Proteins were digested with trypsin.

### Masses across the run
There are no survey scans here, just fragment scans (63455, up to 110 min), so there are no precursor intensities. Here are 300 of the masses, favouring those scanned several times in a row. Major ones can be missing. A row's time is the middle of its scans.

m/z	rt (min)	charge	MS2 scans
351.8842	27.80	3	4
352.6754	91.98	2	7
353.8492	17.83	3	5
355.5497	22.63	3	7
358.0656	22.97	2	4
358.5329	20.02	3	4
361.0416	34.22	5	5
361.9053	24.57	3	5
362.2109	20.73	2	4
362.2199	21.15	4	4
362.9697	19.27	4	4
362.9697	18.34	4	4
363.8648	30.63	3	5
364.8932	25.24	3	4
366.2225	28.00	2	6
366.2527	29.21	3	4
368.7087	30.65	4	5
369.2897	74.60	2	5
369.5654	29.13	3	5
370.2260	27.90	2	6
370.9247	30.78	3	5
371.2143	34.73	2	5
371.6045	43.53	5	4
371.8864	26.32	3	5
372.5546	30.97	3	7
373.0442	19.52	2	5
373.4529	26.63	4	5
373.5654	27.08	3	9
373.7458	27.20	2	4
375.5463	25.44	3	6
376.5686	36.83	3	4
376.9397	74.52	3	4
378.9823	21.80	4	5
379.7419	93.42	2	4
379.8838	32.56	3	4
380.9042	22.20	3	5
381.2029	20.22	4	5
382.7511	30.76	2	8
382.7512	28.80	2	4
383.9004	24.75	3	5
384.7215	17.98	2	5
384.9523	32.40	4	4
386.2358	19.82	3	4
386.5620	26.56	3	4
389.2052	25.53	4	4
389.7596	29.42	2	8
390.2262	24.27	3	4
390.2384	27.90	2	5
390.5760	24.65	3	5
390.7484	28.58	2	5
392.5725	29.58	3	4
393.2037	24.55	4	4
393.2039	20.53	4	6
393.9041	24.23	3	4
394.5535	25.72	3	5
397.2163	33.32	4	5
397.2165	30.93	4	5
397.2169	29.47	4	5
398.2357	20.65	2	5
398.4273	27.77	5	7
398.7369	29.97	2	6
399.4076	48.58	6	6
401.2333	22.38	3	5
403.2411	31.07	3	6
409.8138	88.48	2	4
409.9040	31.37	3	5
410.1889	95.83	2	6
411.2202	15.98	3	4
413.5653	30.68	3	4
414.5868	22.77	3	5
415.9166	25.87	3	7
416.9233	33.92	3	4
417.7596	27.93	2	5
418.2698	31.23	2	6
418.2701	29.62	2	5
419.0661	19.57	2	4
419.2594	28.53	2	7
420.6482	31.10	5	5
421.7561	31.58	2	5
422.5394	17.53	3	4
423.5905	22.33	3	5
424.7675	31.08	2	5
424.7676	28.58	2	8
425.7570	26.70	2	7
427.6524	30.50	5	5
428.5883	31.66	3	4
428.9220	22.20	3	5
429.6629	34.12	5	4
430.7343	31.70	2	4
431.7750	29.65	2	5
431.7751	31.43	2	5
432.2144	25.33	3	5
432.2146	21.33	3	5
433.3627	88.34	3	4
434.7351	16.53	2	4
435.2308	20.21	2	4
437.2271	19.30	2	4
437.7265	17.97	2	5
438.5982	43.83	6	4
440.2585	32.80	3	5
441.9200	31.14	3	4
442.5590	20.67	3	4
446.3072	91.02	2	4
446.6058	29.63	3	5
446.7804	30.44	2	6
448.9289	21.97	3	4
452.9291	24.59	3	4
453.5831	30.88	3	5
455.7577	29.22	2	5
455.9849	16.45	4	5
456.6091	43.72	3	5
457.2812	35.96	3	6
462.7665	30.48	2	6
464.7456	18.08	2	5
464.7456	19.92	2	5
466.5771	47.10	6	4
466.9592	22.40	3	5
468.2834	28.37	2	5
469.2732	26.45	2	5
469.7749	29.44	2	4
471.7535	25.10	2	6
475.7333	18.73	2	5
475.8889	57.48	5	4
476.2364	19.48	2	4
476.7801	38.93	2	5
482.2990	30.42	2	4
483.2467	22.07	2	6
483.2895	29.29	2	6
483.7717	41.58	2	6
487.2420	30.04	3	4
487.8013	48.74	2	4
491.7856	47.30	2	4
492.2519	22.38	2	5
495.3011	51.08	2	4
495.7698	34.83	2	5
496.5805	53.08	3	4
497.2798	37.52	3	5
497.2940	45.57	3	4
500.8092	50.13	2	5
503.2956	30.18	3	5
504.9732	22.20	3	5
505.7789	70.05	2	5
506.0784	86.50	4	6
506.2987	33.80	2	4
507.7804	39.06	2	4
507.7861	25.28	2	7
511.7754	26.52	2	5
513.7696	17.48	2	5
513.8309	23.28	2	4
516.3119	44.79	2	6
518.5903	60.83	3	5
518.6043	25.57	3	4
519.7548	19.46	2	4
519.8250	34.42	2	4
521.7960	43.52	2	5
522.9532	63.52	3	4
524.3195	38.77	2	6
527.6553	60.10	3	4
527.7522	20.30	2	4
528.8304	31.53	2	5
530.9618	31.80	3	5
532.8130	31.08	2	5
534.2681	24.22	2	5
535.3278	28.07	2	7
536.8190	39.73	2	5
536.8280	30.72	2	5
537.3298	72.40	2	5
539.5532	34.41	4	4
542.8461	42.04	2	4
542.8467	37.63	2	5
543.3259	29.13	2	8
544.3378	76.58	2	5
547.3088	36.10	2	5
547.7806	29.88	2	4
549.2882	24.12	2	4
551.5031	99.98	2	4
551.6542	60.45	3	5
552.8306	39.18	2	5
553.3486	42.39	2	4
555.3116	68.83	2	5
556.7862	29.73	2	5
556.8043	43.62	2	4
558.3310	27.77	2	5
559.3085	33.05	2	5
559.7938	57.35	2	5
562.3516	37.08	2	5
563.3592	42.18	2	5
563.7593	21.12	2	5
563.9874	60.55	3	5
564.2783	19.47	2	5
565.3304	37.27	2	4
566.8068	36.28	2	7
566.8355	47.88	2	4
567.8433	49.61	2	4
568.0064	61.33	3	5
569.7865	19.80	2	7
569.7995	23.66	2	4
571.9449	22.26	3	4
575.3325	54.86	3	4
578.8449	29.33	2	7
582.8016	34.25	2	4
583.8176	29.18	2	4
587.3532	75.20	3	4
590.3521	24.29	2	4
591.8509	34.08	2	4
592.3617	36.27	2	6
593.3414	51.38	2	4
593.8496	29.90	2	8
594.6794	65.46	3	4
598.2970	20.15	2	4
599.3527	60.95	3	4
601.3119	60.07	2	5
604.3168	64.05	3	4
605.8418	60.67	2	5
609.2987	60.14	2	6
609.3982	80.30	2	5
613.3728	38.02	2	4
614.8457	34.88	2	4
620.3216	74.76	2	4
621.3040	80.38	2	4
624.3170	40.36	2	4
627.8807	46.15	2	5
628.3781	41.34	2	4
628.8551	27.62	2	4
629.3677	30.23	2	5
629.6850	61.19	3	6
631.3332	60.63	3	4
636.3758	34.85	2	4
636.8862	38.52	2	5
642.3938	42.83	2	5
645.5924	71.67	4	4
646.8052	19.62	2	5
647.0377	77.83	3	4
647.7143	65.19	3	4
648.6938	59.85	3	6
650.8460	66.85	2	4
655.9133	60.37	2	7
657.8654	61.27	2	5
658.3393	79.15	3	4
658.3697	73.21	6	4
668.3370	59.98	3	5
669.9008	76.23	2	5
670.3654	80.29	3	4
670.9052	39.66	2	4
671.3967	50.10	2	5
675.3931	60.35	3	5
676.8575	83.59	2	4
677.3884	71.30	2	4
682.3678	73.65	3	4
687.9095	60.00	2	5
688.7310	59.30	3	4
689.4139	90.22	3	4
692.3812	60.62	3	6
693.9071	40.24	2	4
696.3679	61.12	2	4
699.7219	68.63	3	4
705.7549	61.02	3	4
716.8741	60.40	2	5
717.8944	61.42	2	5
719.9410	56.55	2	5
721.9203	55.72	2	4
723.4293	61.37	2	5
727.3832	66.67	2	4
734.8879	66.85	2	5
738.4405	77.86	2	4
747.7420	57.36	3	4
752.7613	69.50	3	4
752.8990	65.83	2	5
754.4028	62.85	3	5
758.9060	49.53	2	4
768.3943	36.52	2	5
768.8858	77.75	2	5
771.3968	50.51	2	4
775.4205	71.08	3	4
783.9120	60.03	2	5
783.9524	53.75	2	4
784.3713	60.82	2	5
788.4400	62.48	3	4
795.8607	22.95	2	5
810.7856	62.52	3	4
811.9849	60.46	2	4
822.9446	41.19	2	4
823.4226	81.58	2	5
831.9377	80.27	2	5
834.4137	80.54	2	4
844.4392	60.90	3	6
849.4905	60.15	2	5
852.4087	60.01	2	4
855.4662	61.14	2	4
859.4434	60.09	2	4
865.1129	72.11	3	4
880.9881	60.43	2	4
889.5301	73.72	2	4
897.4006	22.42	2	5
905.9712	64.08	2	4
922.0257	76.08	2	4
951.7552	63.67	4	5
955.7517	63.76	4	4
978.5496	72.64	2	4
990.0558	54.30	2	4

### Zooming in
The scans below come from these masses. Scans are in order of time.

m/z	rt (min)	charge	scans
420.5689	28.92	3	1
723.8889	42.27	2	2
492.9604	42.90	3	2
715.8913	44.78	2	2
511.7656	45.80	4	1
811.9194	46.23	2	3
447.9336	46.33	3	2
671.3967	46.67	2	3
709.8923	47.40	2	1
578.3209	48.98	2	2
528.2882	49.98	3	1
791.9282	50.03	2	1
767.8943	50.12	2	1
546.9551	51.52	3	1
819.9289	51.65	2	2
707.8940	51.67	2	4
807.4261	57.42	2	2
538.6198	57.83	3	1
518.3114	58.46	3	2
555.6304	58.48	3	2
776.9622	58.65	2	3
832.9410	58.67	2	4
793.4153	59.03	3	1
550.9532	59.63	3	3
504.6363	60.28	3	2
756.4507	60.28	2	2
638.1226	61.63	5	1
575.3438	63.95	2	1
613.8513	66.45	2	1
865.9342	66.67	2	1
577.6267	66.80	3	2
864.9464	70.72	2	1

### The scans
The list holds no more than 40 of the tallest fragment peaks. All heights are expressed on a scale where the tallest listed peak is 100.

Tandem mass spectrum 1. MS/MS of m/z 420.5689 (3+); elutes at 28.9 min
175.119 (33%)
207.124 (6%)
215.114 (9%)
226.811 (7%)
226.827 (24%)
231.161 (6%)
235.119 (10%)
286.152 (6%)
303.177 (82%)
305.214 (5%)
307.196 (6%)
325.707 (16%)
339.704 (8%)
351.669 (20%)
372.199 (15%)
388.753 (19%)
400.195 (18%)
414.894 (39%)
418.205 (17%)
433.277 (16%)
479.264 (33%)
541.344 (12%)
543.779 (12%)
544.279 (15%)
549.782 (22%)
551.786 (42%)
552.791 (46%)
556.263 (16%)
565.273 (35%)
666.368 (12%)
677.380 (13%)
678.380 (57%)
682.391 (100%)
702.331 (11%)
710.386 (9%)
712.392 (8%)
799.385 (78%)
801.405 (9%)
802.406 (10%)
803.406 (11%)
Best candidate: (tmtpro)-RPHFDAGR
Certainty: high, 99%
Peak assignments:
175.12: y(1)
207.12: int. PH-CO
215.11: y(2)-NH3
231.16: b(1) 2+
235.12: int. PH
286.15: y(3)-NH3
303.18: y(3)
305.21: whole tag
339.70: b(3)-NH3 2+
351.67: y(6) 2+
400.20: y(7) 2+
414.89: parent-NH3 3+
418.21: y(4)
479.26: b(5) 2+
541.34: b(2)-NH3
565.27: y(5)
702.33: y(6)
799.39: y(7)

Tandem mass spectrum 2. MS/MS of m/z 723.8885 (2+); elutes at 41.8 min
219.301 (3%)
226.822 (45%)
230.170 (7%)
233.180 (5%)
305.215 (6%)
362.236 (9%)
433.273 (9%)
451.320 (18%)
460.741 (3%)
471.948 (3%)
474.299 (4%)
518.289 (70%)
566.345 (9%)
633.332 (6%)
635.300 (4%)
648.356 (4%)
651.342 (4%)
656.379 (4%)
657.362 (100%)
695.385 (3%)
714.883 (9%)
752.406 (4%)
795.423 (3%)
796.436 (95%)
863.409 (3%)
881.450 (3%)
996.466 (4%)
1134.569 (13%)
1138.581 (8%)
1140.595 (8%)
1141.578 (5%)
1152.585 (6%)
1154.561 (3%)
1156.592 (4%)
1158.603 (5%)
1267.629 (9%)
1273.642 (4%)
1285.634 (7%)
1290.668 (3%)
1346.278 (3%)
Best candidate: (tmtpro)-GAW(diox)TEDK(tmtpro)
Certainty: fairly high, 90%
Peak assignments:
305.22: whole tag
362.24: b(1)
433.27: b(2)
451.32: y(1)
566.35: y(2)
633.33: b(3)-H2O
651.34: b(3)
695.39: y(3)
714.88: parent-H2O 2+
796.44: y(4)
996.47: b(6)

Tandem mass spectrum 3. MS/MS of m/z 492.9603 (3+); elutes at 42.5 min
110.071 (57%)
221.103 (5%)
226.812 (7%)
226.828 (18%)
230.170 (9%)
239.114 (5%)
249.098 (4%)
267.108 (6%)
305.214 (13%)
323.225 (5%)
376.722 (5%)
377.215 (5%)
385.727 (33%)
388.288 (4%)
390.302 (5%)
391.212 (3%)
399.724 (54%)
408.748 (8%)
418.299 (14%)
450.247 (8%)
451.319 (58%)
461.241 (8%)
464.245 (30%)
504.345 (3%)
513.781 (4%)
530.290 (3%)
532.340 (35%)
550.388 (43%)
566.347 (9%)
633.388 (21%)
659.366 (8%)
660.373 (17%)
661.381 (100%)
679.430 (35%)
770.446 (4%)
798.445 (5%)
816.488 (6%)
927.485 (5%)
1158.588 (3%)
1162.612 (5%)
Best candidate: (tmtpro)-LNEHEVK(tmtpro)
Certainty: high, 99%
Peak assignments:
110.07: immonium H
239.11: int. EH-CO
249.10: int. EH-H2O
267.11: int. EH
305.21: whole tag
390.30: a(1)
391.21: b(4)-NH3 2+
399.72: b(4) 2+
408.75: y(4) 2+
418.30: b(1)
451.32: y(1)
464.25: b(5) 2+
504.35: a(2)
513.78: b(6) 2+
530.29: y(6) 2+
532.34: b(2)
550.39: y(2)
633.39: a(3)
661.38: b(3)
679.43: y(3)
770.45: a(4)
798.45: b(4)
816.49: y(4)
927.49: b(5)

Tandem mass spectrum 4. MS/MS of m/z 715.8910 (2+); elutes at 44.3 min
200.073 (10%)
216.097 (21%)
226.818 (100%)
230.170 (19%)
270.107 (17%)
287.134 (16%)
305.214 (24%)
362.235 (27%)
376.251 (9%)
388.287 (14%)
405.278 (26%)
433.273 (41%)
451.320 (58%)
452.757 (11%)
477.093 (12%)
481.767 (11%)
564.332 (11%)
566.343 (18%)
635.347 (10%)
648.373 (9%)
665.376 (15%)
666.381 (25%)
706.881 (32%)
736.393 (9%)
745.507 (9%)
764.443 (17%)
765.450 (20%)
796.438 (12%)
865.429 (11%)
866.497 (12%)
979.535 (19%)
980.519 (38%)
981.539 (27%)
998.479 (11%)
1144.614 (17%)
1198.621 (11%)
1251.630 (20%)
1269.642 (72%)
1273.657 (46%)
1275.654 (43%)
Relative to scan 2, this peptide measures about 16.00 Da lighter. Shared peaks include scan 2's b(1), b(2), y(1), y(2) and y(4). Shifted by that mass: that scan's b(3) to 635.35.
Best candidate: (tmtpro)-GAW(ox)TEDK(tmtpro)
Certainty: fairly high, 90%
Peak assignments:
305.21: whole tag
362.24: b(1)
405.28: a(2)
433.27: b(2)
451.32: y(1)
566.34: y(2)
635.35: b(3)
706.88: parent-H2O 2+
736.39: b(4)
796.44: y(4)
865.43: b(5)

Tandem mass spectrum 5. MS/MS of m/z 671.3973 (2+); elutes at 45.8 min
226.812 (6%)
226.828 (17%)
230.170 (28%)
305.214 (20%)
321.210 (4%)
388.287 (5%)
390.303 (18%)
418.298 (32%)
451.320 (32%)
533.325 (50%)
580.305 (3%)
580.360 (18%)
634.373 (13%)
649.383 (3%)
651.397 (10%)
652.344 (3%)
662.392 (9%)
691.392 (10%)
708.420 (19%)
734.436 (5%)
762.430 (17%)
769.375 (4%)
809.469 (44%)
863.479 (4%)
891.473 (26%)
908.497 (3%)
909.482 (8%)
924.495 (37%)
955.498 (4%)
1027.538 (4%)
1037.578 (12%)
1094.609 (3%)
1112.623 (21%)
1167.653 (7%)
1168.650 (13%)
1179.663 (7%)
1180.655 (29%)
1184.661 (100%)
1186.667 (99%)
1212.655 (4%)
Best candidate: (tmtpro)-IDTGAEK(tmtpro)
Certainty: high, 99%
Peak assignments:
305.21: whole tag
390.30: a(1)
418.30: b(1)
451.32: y(1)
533.33: b(2)
580.36: y(2)
634.37: b(3)
651.40: y(3)
662.39: parent-H2O 2+
691.39: b(4)
708.42: y(4)
734.44: a(5)
762.43: b(5)
809.47: y(5)
863.48: a(6)
891.47: b(6)
924.50: y(6)

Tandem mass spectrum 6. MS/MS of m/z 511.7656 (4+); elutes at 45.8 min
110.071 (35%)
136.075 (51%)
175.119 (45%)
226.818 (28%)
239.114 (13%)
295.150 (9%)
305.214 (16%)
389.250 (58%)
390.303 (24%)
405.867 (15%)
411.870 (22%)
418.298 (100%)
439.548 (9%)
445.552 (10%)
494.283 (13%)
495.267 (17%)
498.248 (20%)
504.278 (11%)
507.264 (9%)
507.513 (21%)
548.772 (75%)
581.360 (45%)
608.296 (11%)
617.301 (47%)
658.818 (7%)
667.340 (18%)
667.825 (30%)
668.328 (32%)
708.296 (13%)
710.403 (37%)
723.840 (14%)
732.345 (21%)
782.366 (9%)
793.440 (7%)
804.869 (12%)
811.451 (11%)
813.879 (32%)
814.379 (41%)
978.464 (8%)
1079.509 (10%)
Best candidate: (tmtpro)-IYETHTGRDYDTLR
Certainty: high, 99%
Peak assignments:
110.07: immonium H
136.08: immonium Y
175.12: y(1)
239.11: int. TH
305.21: whole tag
389.25: y(3)
390.30: a(1)
411.87: y(10) 3+
418.30: b(1)
445.55: y(11) 3+
498.25: y(8) 2+
504.28: y(4)
507.26: parent-H2O 4+
507.51: parent-NH3 4+
548.77: y(9) 2+
581.36: b(2)
608.30: y(10)-H2O 2+
617.30: y(10) 2+
658.82: y(11)-H2O 2+
667.34: y(5)
667.83: y(11) 2+
668.33: y(11) 2+ iso1
710.40: b(3)
732.35: y(12) 2+
782.37: y(6)
793.44: b(4)-H2O
804.87: y(13)-H2O 2+
811.45: b(4)
813.88: y(13) 2+
814.38: y(13) 2+ iso1
978.46: y(8)-NH3
1079.51: y(9)-NH3

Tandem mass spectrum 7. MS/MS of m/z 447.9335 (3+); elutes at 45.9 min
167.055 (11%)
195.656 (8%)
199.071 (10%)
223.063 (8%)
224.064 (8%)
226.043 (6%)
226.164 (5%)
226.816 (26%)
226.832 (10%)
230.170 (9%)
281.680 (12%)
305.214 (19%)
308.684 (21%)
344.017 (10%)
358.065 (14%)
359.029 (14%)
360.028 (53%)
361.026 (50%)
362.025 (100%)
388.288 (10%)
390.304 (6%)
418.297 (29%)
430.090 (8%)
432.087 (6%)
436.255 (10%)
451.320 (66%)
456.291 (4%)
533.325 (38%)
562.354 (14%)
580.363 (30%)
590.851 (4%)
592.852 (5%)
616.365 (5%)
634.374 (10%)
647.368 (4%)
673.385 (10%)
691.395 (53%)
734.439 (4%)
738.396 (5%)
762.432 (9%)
Same neutral mass as scan 5, at another charge and at about the same time. Recurring here: scan 5's b(1), b(2), b(3), b(4), b(5), y(1) and y(2).
Best candidate: (tmtpro)-IDTGAEK(tmtpro)
Certainty: high, 99%
Peak assignments:
226.16: y(1) 2+
281.68: y(2)-H2O 2+
305.21: whole tag
390.30: a(1)
418.30: b(1)
451.32: y(1)
533.33: b(2)
562.35: y(2)-H2O
580.36: y(2)
616.37: b(3)-H2O
634.37: b(3)
673.39: b(4)-H2O
691.40: b(4)
734.44: a(5)
762.43: b(5)

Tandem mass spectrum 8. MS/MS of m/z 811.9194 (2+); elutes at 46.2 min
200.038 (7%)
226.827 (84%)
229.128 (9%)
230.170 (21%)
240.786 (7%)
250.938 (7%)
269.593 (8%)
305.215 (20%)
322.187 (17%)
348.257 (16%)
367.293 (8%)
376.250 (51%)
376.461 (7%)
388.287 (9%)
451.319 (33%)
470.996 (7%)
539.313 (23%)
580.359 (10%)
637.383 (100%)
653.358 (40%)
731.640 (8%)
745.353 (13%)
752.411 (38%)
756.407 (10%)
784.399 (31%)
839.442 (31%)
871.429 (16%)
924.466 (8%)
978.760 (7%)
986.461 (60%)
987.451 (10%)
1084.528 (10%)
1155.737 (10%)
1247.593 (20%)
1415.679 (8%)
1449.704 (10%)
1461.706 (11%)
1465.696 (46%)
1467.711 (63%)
Best candidate: (tmtpro)-AYNMSN(deam)GEK(tmtpro)
Certainty: high, 99%
Peak assignments:
305.22: whole tag
348.26: a(1)
376.25: b(1)
451.32: y(1)
539.31: b(2)
580.36: y(2)
637.38: y(3)
653.36: b(3)
752.41: y(4)
756.41: a(4)
784.40: b(4)
839.44: y(5)
871.43: b(5)
986.46: b(6)
1084.53: y(7)
1247.59: y(8)

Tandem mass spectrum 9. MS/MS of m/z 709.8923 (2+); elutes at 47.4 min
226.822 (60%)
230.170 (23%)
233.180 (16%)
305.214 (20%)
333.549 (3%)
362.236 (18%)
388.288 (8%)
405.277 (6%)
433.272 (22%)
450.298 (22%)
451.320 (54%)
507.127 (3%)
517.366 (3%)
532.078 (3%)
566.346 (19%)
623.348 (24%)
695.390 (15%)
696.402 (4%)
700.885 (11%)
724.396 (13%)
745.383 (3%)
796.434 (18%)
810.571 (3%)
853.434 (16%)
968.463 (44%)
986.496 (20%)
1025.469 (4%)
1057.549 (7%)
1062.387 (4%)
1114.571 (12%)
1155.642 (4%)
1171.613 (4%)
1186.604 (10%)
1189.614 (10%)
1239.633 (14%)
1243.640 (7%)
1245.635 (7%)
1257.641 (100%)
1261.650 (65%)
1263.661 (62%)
Compared with scan 4, this peptide measures about 12.00 Da lighter. Recurring here: scan 4's b(1), b(2), y(1), y(2) and y(4). Shifted by that mass: that scan's b(3) to 623.35, b(4) to 724.40, b(5) to 853.43.
Best candidate: (tmtpro)-GAW(kyn)TEDK(tmtpro)
Certainty: fairly high, 90%
Peak assignments:
305.21: whole tag
362.24: b(1)
405.28: a(2)
433.27: b(2)
451.32: y(1)
566.35: y(2)
623.35: b(3)
695.39: y(3)
696.40: a(4)
700.89: parent-H2O 2+
724.40: b(4)
796.43: y(4)
853.43: b(5)
968.46: b(6)
1057.55: y(6)

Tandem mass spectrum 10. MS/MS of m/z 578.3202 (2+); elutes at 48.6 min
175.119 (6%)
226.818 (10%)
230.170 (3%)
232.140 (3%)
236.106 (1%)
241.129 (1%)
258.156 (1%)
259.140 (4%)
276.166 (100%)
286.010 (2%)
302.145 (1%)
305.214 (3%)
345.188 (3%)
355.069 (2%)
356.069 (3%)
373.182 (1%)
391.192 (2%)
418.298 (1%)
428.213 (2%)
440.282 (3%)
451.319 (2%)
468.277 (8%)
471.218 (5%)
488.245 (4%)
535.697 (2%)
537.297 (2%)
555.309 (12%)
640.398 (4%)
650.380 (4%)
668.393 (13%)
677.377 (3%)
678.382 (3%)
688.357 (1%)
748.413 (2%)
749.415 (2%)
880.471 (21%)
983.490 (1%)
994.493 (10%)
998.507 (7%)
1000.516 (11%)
Best candidate: (tmtpro)-YSLPN(deam)TR
Certainty: high, 99%
Peak assignments:
175.12: y(1)
258.16: y(2)-H2O
259.14: y(2)-NH3
276.17: y(2)
305.21: whole tag
373.18: y(3)-H2O
391.19: y(3)
440.28: a(1)
468.28: b(1)
471.22: y(4)-NH3
488.25: y(4)
537.30: b(2)-H2O
555.31: b(2)
640.40: a(3)
650.38: b(3)-H2O
668.39: b(3)
688.36: y(6)
880.47: b(5)

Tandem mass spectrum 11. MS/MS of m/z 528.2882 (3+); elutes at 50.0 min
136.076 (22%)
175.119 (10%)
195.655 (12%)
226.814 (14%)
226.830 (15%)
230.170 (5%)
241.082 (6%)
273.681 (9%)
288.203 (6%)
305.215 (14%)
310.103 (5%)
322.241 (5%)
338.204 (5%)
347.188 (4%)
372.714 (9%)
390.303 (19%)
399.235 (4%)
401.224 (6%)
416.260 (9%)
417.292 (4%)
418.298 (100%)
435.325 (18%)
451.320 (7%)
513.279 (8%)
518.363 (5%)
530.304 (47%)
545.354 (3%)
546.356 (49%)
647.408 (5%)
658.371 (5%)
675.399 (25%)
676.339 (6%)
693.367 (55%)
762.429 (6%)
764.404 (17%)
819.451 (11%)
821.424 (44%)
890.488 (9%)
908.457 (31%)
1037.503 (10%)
Best candidate: (tmtpro)-IQESGAYNQLR
Certainty: high, 99%
Peak assignments:
136.08: immonium Y
175.12: y(1)
288.20: y(2)
305.22: whole tag
347.19: y(5) 2+
390.30: a(1)
399.24: y(3)-NH3
416.26: y(3)
418.30: b(1)
513.28: y(4)-NH3
518.36: a(2)
530.30: y(4)
546.36: b(2)
647.41: a(3)
658.37: b(3)-NH3
675.40: b(3)
676.34: y(5)-NH3
693.37: y(5)
762.43: b(4)
764.40: y(6)
819.45: b(5)
821.42: y(7)
890.49: b(6)
908.46: y(8)
1037.50: y(9)

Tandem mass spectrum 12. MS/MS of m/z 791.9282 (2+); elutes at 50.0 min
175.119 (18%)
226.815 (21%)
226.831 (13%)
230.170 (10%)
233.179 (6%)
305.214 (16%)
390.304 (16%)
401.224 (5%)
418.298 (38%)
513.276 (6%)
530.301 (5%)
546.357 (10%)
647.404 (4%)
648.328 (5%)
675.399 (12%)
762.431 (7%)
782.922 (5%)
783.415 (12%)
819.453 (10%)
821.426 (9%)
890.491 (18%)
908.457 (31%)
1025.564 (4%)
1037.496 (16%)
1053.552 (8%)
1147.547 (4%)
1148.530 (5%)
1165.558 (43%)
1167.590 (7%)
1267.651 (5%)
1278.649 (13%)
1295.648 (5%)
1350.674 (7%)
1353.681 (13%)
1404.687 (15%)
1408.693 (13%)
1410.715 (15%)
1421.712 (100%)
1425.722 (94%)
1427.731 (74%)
Same neutral mass as scan 11, at another charge and at about the same time. Recurring here: that scan's b(4), b(5), b(6), y(1), y(4), y(7), y(8) and y(9).
Best candidate: (tmtpro)-IQESGAYNQLR
Certainty: high, 99%
Peak assignments:
175.12: y(1)
305.21: whole tag
390.30: a(1)
418.30: b(1)
513.28: y(4)-NH3
530.30: y(4)
546.36: b(2)
647.40: a(3)
675.40: b(3)
762.43: b(4)
782.92: parent-H2O 2+
783.42: parent-NH3 2+
819.45: b(5)
821.43: y(7)
890.49: b(6)
908.46: y(8)
1025.56: a(7)
1037.50: y(9)
1053.55: b(7)
1147.55: y(10)-H2O
1148.53: y(10)-NH3
1165.56: y(10)
1167.59: b(8)
1267.65: a(9)
1295.65: b(9)

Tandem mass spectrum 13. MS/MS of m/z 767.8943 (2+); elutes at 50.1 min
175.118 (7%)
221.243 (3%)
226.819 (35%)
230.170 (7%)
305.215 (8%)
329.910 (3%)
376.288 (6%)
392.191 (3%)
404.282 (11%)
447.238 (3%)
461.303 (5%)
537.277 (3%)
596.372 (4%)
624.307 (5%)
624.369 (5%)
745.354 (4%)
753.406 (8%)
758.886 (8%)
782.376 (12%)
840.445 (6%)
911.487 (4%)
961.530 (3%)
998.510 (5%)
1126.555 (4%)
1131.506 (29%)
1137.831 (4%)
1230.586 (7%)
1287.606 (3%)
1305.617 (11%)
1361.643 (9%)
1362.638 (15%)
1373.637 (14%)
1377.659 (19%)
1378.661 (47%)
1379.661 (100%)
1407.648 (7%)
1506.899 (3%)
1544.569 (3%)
Best candidate: (tmtpro)-VGYESASQFSR
Certainty: high, 99%
Peak assignments:
175.12: y(1)
305.22: whole tag
376.29: a(1)
392.19: y(3)-NH3
404.28: b(1)
461.30: b(2)
537.28: y(4)
596.37: a(3)
624.31: y(5)
624.37: b(3)
753.41: b(4)
758.89: parent-H2O 2+
782.38: y(7)
840.45: b(5)
911.49: b(6)
998.51: b(7)
1126.56: b(8)
1131.51: y(10)

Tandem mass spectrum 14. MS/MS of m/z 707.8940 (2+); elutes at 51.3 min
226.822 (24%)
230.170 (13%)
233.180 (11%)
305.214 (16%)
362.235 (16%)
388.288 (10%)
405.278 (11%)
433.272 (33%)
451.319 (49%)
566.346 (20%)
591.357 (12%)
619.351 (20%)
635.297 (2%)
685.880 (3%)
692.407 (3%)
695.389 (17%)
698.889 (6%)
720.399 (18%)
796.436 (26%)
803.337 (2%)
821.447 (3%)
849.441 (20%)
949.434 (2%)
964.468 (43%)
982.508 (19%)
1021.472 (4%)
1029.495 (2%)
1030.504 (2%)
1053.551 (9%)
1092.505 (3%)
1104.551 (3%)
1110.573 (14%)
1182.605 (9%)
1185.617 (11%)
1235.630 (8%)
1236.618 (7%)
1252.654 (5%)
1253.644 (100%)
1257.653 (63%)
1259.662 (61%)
Relative to scan 9, the neutral mass is about 4.00 Da lighter. Shared peaks include scan 9's b(1), b(2), y(1), y(2), y(3) and y(4). Shifted by that mass: that scan's b(3) to 619.35, b(4) to 720.40, b(5) to 849.44, b(6) to 964.47, y(6) to 1053.55.
Best candidate: (tmtpro)-GAWTEDK(tmtpro)
Certainty: high, 99%
Peak assignments:
305.21: whole tag
362.24: b(1)
405.28: a(2)
433.27: b(2)
451.32: y(1)
566.35: y(2)
591.36: a(3)
619.35: b(3)
692.41: a(4)
695.39: y(3)
698.89: parent-H2O 2+
720.40: b(4)
796.44: y(4)
821.45: a(5)
849.44: b(5)
964.47: b(6)
982.51: y(5)
1053.55: y(6)

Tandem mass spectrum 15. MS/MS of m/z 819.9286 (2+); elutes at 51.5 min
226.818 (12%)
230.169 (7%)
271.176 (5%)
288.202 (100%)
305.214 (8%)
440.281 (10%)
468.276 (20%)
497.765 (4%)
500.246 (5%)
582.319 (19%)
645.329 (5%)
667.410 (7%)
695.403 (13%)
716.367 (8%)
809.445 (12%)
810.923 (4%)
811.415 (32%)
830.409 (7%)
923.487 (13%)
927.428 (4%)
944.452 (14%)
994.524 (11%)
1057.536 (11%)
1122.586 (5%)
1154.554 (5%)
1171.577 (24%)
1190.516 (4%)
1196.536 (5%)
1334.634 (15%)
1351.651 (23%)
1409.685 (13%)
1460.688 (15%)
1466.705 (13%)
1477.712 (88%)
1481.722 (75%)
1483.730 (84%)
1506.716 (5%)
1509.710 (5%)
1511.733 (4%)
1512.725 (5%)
Best candidate: (tmtpro)-YNLNNAQNDLR
Certainty: high, 99%
Peak assignments:
271.18: y(2)-NH3
288.20: y(2)
305.21: whole tag
440.28: a(1)
468.28: b(1)
500.25: y(4)-NH3
582.32: b(2)
645.33: y(5)
667.41: a(3)
695.40: b(3)
716.37: y(6)
809.45: b(4)
810.92: parent-H2O 2+
811.42: parent-NH3 2+
830.41: y(7)
923.49: b(5)
927.43: y(8)-NH3
944.45: y(8)
994.52: b(6)
1057.54: y(9)
1122.59: b(7)
1154.55: y(10)-NH3
1171.58: y(10)
1334.63: b(9)-NH3
1351.65: b(9)

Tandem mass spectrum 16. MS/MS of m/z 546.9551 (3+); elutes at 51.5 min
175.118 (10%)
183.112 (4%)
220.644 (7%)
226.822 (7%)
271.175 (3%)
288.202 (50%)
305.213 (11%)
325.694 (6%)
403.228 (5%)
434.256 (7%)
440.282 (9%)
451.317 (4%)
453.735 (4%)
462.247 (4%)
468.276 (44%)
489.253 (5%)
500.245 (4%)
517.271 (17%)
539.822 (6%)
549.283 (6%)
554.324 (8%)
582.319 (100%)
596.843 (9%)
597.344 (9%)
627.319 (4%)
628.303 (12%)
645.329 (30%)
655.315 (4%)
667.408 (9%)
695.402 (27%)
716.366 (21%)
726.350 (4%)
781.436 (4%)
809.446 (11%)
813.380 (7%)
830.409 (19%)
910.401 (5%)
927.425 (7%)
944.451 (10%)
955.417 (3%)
The same neutral mass as scan 15, in a different charge state and at about the same time. Shared peaks include that scan's b(2), b(3), b(4), y(2), y(5), y(6), y(7) and y(8).
Best candidate: (tmtpro)-YNLNNAQNDLR
Certainty: high, 99%
Peak assignments:
175.12: y(1)
271.18: y(2)-NH3
288.20: y(2)
305.21: whole tag
403.23: y(3)
440.28: a(1)
468.28: b(1)
500.25: y(4)-NH3
517.27: y(4)
554.32: a(2)
582.32: b(2)
627.32: y(5)-H2O
628.30: y(5)-NH3
645.33: y(5)
667.41: a(3)
695.40: b(3)
716.37: y(6)
809.45: b(4)
813.38: y(7)-NH3
830.41: y(7)
927.43: y(8)-NH3
944.45: y(8)

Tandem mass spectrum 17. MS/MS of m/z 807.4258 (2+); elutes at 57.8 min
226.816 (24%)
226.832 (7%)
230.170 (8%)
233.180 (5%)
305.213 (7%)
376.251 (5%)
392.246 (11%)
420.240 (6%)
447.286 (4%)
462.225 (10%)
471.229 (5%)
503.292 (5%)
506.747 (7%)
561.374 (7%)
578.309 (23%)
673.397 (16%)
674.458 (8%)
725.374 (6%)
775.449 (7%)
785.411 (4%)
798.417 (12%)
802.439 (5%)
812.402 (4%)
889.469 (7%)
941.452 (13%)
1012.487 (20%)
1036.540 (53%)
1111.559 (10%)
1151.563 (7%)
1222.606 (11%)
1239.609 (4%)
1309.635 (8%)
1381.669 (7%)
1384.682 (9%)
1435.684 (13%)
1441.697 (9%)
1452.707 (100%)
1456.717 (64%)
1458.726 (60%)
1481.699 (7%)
Best candidate: (tmtpro)-SADFSEAVQTVR
Certainty: high, 99%
Peak assignments:
305.21: whole tag
392.25: b(1)
503.29: y(4)
578.31: b(3)
673.40: y(6)
725.37: b(4)
785.41: y(7)-NH3
798.42: parent-H2O 2+
802.44: y(7)
812.40: b(5)
889.47: y(8)
941.45: b(6)
1012.49: b(7)
1036.54: y(9)
1111.56: b(8)
1151.56: y(10)
1222.61: y(11)
1239.61: b(9)

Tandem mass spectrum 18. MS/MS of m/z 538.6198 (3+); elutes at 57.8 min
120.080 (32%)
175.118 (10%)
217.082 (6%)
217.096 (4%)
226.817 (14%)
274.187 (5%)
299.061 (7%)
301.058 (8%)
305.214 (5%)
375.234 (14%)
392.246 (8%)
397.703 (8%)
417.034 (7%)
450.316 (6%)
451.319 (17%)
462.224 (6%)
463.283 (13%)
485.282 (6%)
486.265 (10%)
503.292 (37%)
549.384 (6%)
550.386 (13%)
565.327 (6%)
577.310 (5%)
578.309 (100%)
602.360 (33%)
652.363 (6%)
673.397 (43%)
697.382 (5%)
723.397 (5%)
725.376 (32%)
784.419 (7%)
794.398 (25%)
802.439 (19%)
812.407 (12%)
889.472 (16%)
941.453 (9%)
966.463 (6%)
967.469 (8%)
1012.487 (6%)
The same neutral mass as scan 17, in a different charge state and at about the same time. The peaks in common include that scan's b(4), b(5), b(6), b(7), y(4), y(6), y(7) and y(8).
Best candidate: (tmtpro)-SADFSEAVQTVR
Certainty: high, 99%
Peak assignments:
120.08: immonium F
175.12: y(1)
217.08: int. SE
274.19: y(2)
305.21: whole tag
375.23: y(3)
392.25: b(1)
463.28: b(2)
485.28: y(4)-H2O
486.27: y(4)-NH3
503.29: y(4)
578.31: b(3)
602.36: y(5)
673.40: y(6)
697.38: a(4)
725.38: b(4)
784.42: a(5)
794.40: b(5)-H2O
802.44: y(7)
812.41: b(5)
889.47: y(8)
941.45: b(6)
1012.49: b(7)

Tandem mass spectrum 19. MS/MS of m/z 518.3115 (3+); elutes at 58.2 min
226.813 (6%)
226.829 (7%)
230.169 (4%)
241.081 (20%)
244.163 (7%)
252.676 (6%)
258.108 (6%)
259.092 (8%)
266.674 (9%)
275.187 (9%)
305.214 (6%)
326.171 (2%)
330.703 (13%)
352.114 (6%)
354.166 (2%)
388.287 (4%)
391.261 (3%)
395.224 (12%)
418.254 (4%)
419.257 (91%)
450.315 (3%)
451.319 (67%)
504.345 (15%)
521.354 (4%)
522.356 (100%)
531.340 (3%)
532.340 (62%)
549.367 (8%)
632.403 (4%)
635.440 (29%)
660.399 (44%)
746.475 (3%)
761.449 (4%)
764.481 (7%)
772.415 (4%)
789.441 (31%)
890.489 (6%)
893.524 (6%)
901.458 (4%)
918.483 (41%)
Best candidate: (tmtpro)-NIQEELAK(tmtpro)
Certainty: high, 99%
Peak assignments:
241.08: int. EE-H2O
258.11: int. QE
259.09: int. EE
305.21: whole tag
391.26: a(1)
419.26: b(1)
451.32: y(1)
504.35: a(2)
522.36: y(2)
532.34: b(2)
632.40: a(3)
635.44: y(3)
660.40: b(3)
746.48: y(4)-H2O
761.45: a(4)
764.48: y(4)
772.42: b(4)-NH3
789.44: b(4)
890.49: a(5)
893.52: y(5)
901.46: b(5)-NH3
918.48: b(5)

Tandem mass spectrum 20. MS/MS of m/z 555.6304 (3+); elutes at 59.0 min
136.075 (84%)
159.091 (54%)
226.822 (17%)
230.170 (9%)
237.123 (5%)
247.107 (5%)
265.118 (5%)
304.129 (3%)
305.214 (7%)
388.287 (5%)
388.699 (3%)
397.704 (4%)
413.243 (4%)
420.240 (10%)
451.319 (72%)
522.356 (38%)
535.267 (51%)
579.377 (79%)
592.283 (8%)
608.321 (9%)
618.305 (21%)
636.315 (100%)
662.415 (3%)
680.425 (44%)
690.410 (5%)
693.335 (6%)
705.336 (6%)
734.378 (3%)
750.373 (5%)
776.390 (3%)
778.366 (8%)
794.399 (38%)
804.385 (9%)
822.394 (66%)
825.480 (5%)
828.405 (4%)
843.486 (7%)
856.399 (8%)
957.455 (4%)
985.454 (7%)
Best candidate: (tmtpro)-DN(deam)TWYTGAK(tmtpro)
Certainty: high, 99%
Peak assignments:
136.08: immonium Y
159.09: immonium W
237.12: int. YT-CO
247.11: int. YT-H2O
265.12: int. YT
305.21: whole tag
413.24: y(5)-H2O 2+
420.24: b(1)
451.32: y(1)
522.36: y(2)
535.27: b(2)
579.38: y(3)
608.32: a(3)
618.31: b(3)-H2O
636.32: b(3)
662.42: y(4)-H2O
680.43: y(4)
794.40: a(4)
804.39: b(4)-H2O
822.39: b(4)
825.48: y(5)-H2O
843.49: y(5)
957.46: a(5)
985.45: b(5)

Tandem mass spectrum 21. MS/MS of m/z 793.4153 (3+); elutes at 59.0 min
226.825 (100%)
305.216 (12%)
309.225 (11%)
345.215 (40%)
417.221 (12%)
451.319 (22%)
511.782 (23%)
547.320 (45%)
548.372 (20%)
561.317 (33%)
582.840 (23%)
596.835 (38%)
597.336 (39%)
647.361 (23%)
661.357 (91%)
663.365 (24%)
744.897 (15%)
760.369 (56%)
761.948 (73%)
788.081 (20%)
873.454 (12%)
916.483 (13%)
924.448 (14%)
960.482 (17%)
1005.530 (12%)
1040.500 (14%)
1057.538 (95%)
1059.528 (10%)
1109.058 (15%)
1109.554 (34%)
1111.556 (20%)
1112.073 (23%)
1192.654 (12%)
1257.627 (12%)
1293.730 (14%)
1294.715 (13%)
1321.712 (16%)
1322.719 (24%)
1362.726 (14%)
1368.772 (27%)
Best candidate: (tmtpro)-RIDEFGVAEPSISQQGANR
Certainty: high, 99%
Peak assignments:
305.22: whole tag
345.22: b(3) 2+
417.22: y(4)
511.78: b(6) 2+
561.32: b(7) 2+
596.84: b(8) 2+
597.34: b(8) 2+ iso1
661.36: b(9) 2+
744.90: b(11)-NH3 2+
760.37: y(7)
873.45: y(8)
960.48: y(9)
1005.53: b(6)-NH3
1040.50: y(10)-NH3
1057.54: y(10)
1192.65: b(8)
1257.63: y(12)
1321.71: b(9)
1322.72: b(9) iso1

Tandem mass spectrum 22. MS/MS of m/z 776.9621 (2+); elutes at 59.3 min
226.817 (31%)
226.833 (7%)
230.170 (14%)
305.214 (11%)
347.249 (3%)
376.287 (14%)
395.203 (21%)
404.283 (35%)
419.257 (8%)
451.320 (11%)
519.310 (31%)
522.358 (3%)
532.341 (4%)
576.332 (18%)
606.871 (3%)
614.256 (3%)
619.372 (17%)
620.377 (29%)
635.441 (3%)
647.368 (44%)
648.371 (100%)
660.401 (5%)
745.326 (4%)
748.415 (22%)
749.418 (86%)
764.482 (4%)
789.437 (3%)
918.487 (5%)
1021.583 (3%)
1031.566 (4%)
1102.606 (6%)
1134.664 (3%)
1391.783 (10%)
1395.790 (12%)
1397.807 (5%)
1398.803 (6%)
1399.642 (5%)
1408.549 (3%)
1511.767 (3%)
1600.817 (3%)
The same neutral mass as scan 19, at another charge. Recurring here: scan 19's b(2), b(3), b(4), b(5), y(1), y(2), y(3) and y(4).
Best candidate: (tmtpro)-NIQEELAK(tmtpro)
Certainty: fairly high, 90%
Peak assignments:
305.21: whole tag
419.26: b(1)
451.32: y(1)
522.36: y(2)
532.34: b(2)
635.44: y(3)
660.40: b(3)
764.48: y(4)
789.44: b(4)
918.49: b(5)
1021.58: y(6)
1031.57: b(6)
1102.61: b(7)
1134.66: y(7)

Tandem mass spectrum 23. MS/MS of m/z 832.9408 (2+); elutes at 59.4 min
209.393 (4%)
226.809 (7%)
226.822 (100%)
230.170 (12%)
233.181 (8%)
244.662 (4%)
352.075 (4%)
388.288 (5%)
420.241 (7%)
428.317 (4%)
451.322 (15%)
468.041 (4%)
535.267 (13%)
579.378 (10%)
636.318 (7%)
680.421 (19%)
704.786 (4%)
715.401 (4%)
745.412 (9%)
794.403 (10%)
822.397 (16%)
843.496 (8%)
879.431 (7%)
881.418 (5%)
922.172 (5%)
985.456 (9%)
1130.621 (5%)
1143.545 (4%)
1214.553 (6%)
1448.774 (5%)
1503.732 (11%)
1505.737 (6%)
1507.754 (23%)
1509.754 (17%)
Same neutral mass as scan 20, in a different charge state and at about the same time. The peaks in common include scan 20's b(2), b(3), b(4), b(5), y(1), y(3), y(4) and y(5).
Best candidate: (tmtpro)-DN(deam)TWYTGAK(tmtpro)
Certainty: high, 99%
Peak assignments:
420.24: b(1)
451.32: y(1)
535.27: b(2)
579.38: y(3)
636.32: b(3)
680.42: y(4)
794.40: a(4)
822.40: b(4)
843.50: y(5)
985.46: b(5)
1130.62: y(7)
1143.55: b(7)
1214.55: b(8)

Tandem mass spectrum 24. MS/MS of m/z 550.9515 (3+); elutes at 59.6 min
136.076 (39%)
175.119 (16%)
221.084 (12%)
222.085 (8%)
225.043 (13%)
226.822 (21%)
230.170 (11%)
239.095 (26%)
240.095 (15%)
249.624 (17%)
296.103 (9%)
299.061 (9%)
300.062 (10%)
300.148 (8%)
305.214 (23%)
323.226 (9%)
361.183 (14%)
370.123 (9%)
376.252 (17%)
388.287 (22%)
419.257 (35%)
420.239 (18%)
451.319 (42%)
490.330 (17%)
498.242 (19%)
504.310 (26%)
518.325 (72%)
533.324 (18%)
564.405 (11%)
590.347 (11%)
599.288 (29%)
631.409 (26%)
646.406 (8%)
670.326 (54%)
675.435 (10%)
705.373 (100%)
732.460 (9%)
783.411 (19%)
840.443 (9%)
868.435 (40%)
Best candidate: (tmtpro)-DLGDYLATHADR
Certainty: high, 99%
Peak assignments:
136.08: immonium Y
175.12: y(1)
249.62: y(4) 2+
300.15: y(5) 2+
305.21: whole tag
361.18: y(3)
420.24: b(1)
498.24: y(4)
533.32: b(2)
590.35: b(3)
599.29: y(5)
670.33: y(6)
705.37: b(4)
783.41: y(7)
840.44: a(5)
868.44: b(5)

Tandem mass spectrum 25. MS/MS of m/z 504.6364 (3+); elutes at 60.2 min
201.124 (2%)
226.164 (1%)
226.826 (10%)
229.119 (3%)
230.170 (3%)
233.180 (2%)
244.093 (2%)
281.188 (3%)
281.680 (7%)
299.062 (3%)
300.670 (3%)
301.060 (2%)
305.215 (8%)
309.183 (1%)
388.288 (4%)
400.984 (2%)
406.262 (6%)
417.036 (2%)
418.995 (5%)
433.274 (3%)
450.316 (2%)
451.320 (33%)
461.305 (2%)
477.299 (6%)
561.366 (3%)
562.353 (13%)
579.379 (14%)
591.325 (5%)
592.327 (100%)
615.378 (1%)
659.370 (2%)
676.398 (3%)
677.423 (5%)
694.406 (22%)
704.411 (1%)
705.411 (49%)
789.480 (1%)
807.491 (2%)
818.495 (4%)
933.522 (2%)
Best candidate: (tmtpro)-TADILDQK(tmtpro)
Certainty: high, 99%
Peak assignments:
201.12: int. DI-CO
226.16: y(1) 2+
229.12: int. DI
244.09: int. DQ
281.68: y(2)-NH3 2+
305.22: whole tag
406.26: b(1)
451.32: y(1)
477.30: b(2)
561.37: y(2)-H2O
562.35: y(2)-NH3
579.38: y(2)
592.33: b(3)
676.40: y(3)-H2O
694.41: y(3)
705.41: b(4)
789.48: y(4)-H2O
807.49: y(4)
818.50: b(5)
933.52: b(6)

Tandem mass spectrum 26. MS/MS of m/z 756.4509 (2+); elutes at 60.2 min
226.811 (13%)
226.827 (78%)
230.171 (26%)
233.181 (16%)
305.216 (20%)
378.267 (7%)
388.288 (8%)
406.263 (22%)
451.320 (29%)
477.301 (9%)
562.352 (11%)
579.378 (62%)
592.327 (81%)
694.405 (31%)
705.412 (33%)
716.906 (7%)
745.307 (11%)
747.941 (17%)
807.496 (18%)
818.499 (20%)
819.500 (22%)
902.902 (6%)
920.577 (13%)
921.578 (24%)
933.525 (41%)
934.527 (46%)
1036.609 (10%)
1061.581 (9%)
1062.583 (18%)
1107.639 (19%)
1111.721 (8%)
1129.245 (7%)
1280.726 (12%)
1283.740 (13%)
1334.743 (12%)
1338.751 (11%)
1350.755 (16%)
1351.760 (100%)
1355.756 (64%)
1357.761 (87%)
Same neutral mass as scan 25, in a different charge state and at about the same time. Recurring here: that scan's b(3), b(4), b(5), b(6), y(1), y(2), y(3) and y(4).
Best candidate: (tmtpro)-TADILDQK(tmtpro)
Certainty: high, 99%
Peak assignments:
305.22: whole tag
378.27: a(1)
406.26: b(1)
451.32: y(1)
477.30: b(2)
562.35: y(2)-NH3
579.38: y(2)
592.33: b(3)
694.41: y(3)
705.41: b(4)
747.94: parent-NH3 2+
807.50: y(4)
818.50: b(5)
920.58: y(5)
933.53: b(6)
934.53: b(6) iso1
1061.58: b(7)

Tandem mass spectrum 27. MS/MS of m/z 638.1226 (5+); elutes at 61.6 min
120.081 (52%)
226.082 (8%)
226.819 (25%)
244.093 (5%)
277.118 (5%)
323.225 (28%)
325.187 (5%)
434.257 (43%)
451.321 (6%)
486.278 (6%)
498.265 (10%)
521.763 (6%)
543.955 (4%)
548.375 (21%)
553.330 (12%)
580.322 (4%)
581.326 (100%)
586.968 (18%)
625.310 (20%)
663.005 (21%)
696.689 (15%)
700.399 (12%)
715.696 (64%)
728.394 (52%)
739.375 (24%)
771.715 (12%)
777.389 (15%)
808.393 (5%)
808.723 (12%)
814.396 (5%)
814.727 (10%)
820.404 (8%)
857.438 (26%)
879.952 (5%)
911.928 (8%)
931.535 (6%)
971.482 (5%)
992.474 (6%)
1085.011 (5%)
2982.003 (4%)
Best candidate: none found

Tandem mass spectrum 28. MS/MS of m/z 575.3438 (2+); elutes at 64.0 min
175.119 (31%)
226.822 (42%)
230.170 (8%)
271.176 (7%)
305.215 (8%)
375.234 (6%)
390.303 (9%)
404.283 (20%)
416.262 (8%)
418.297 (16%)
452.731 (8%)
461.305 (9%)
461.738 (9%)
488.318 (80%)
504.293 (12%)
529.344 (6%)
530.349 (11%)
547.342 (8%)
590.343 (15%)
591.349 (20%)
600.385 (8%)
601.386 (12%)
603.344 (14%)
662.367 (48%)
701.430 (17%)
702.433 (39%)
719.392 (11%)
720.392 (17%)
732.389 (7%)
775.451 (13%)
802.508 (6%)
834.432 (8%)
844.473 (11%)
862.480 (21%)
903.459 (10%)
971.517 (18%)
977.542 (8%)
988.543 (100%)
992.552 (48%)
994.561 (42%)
Best candidate: (tmtpro)-IEDLSIR
Certainty: high, 99%
Peak assignments:
175.12: y(1)
271.18: y(2)-NH3
305.22: whole tag
375.23: y(3)
390.30: a(1)
418.30: b(1)
488.32: y(4)
547.34: b(2)
603.34: y(5)
662.37: b(3)
732.39: y(6)
775.45: b(4)
844.47: b(5)-H2O
862.48: b(5)
Likely also present: (tmtpro)-VGEENSVTAIIQR, charge 3, m/z 573.99; its peaks: y(3) 416.26, b(2) 461.31, y(4) 529.34, b(3) 590.34, y(5) 600.39, y(6) 701.43, b(4) 719.39

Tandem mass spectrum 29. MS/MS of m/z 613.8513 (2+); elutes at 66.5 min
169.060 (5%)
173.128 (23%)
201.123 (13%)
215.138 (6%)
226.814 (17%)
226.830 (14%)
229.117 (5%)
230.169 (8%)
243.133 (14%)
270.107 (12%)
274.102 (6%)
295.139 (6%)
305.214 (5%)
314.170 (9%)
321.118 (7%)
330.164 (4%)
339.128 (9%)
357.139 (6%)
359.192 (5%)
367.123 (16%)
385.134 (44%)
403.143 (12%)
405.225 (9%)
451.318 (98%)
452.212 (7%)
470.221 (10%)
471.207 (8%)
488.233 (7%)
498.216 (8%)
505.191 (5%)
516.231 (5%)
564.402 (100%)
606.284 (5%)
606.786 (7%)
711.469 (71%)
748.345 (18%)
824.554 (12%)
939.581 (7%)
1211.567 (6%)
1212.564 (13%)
Best candidate: EGTDLFLK(tmtpro)
Certainty: high, 99%
Peak assignments:
169.06: b(2)-H2O
201.12: int. DL-CO
229.12: int. DL
270.11: b(3)-H2O
274.10: int. GTD
305.21: whole tag
330.16: int. TDL
385.13: b(4)-H2O
403.14: b(4)
451.32: y(1)
488.23: a(5)
498.22: b(5)-H2O
516.23: b(5)
564.40: y(2)
711.47: y(3)
824.55: y(4)
939.58: y(5)

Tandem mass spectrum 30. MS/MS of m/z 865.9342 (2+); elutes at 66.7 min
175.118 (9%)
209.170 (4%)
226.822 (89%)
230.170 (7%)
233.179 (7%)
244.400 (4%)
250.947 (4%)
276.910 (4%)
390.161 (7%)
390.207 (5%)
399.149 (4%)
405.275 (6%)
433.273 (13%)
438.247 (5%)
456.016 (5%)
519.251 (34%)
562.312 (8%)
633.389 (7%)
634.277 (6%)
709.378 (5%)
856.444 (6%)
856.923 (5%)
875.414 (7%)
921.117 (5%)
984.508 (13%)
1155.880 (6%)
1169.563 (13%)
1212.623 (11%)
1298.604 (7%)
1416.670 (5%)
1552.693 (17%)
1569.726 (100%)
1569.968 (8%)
Best candidate: (tmtpro)-QEFFQIDENTR
Certainty: high, 99%
Peak assignments:
175.12: y(1)
390.21: y(3)
405.28: a(1)
433.27: b(1)
519.25: y(4)
562.31: b(2)
634.28: y(5)
709.38: b(3)
856.44: b(4)
856.92: parent-H2O 2+
875.41: y(7)
984.51: b(5)
1169.56: y(9)
1212.62: b(7)
1298.60: y(10)

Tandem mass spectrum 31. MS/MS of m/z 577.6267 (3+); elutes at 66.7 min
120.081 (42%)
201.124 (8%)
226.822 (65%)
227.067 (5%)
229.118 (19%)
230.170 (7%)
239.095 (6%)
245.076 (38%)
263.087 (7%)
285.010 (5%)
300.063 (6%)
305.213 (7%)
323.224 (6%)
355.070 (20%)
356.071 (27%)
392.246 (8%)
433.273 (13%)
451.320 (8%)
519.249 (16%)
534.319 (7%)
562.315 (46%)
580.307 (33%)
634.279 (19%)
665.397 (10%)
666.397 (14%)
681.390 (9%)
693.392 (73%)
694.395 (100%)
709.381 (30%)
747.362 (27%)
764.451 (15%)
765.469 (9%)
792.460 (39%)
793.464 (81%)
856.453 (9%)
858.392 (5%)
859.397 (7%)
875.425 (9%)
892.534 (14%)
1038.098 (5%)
Same neutral mass as scan 30, in a different charge state and at about the same time. Recurring here: that scan's b(1), b(2), b(3), b(4), y(4), y(5) and y(7).
Best candidate: (tmtpro)-QEFFQIDENTR
Certainty: high, 99%
Peak assignments:
120.08: immonium F
305.21: whole tag
433.27: b(1)
519.25: y(4)
534.32: a(2)
562.32: b(2)
634.28: y(5)
681.39: a(3)
709.38: b(3)
747.36: y(6)
856.45: b(4)
858.39: y(7)-NH3
875.43: y(7)

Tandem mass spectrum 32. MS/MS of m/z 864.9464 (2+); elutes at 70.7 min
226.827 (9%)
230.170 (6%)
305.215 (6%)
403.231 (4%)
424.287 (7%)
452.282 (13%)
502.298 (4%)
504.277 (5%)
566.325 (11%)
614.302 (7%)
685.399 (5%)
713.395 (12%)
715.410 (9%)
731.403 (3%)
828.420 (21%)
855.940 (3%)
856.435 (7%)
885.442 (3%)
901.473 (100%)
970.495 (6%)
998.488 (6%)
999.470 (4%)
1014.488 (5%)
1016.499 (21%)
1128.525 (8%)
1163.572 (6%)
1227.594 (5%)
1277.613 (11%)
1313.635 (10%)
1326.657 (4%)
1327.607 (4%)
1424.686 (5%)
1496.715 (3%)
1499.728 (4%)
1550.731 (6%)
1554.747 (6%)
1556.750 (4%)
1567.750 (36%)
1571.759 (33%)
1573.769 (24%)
Best candidate: (tmtpro)-FNFN(deam)GENVVVER
Certainty: high, 99%
Peak assignments:
305.22: whole tag
403.23: y(3)
424.29: a(1)
452.28: b(1)
502.30: y(4)
566.33: b(2)
685.40: a(3)
713.40: b(3)
715.41: y(6)
828.42: b(4)
855.94: parent-H2O 2+
856.44: parent-NH3 2+
885.44: b(5)
901.47: y(8)
998.49: y(9)-H2O
999.47: y(9)-NH3
1014.49: b(6)
1016.50: y(9)
1128.53: b(7)
1163.57: y(10)
1227.59: b(8)
1277.61: y(11)
1326.66: b(9)

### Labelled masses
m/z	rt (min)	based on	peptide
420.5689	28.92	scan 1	(tmtpro)-RPHFDAGR
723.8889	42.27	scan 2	(tmtpro)-GAW(diox)TEDK(tmtpro)
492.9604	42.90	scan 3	(tmtpro)-LNEHEVK(tmtpro)
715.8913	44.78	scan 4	(tmtpro)-GAW(ox)TEDK(tmtpro)
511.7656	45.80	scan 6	(tmtpro)-IYETHTGRDYDTLR
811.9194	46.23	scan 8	(tmtpro)-AYNMSN(deam)GEK(tmtpro)
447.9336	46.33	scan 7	(tmtpro)-IDTGAEK(tmtpro)
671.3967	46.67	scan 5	(tmtpro)-IDTGAEK(tmtpro)
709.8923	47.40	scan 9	(tmtpro)-GAW(kyn)TEDK(tmtpro)
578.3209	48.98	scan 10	(tmtpro)-YSLPN(deam)TR
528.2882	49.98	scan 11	(tmtpro)-IQESGAYNQLR
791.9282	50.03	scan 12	(tmtpro)-IQESGAYNQLR
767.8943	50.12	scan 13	(tmtpro)-VGYESASQFSR
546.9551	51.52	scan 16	(tmtpro)-YNLNNAQNDLR
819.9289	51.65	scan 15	(tmtpro)-YNLNNAQNDLR
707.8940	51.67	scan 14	(tmtpro)-GAWTEDK(tmtpro)
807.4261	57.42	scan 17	(tmtpro)-SADFSEAVQTVR
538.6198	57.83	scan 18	(tmtpro)-SADFSEAVQTVR
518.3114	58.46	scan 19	(tmtpro)-NIQEELAK(tmtpro)
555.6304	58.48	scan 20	(tmtpro)-DN(deam)TWYTGAK(tmtpro)
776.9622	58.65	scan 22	(tmtpro)-NIQEELAK(tmtpro)
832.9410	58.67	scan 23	(tmtpro)-DN(deam)TWYTGAK(tmtpro)
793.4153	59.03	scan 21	(tmtpro)-RIDEFGVAEPSISQQGANR
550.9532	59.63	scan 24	(tmtpro)-DLGDYLATHADR
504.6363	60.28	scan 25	(tmtpro)-TADILDQK(tmtpro)
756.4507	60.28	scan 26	(tmtpro)-TADILDQK(tmtpro)
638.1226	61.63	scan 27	unknown
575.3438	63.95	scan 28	(tmtpro)-IEDLSIR
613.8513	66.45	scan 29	EGTDLFLK(tmtpro)
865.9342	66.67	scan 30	(tmtpro)-QEFFQIDENTR
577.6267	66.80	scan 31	(tmtpro)-QEFFQIDENTR
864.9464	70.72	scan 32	(tmtpro)-FNFN(deam)GENVVVER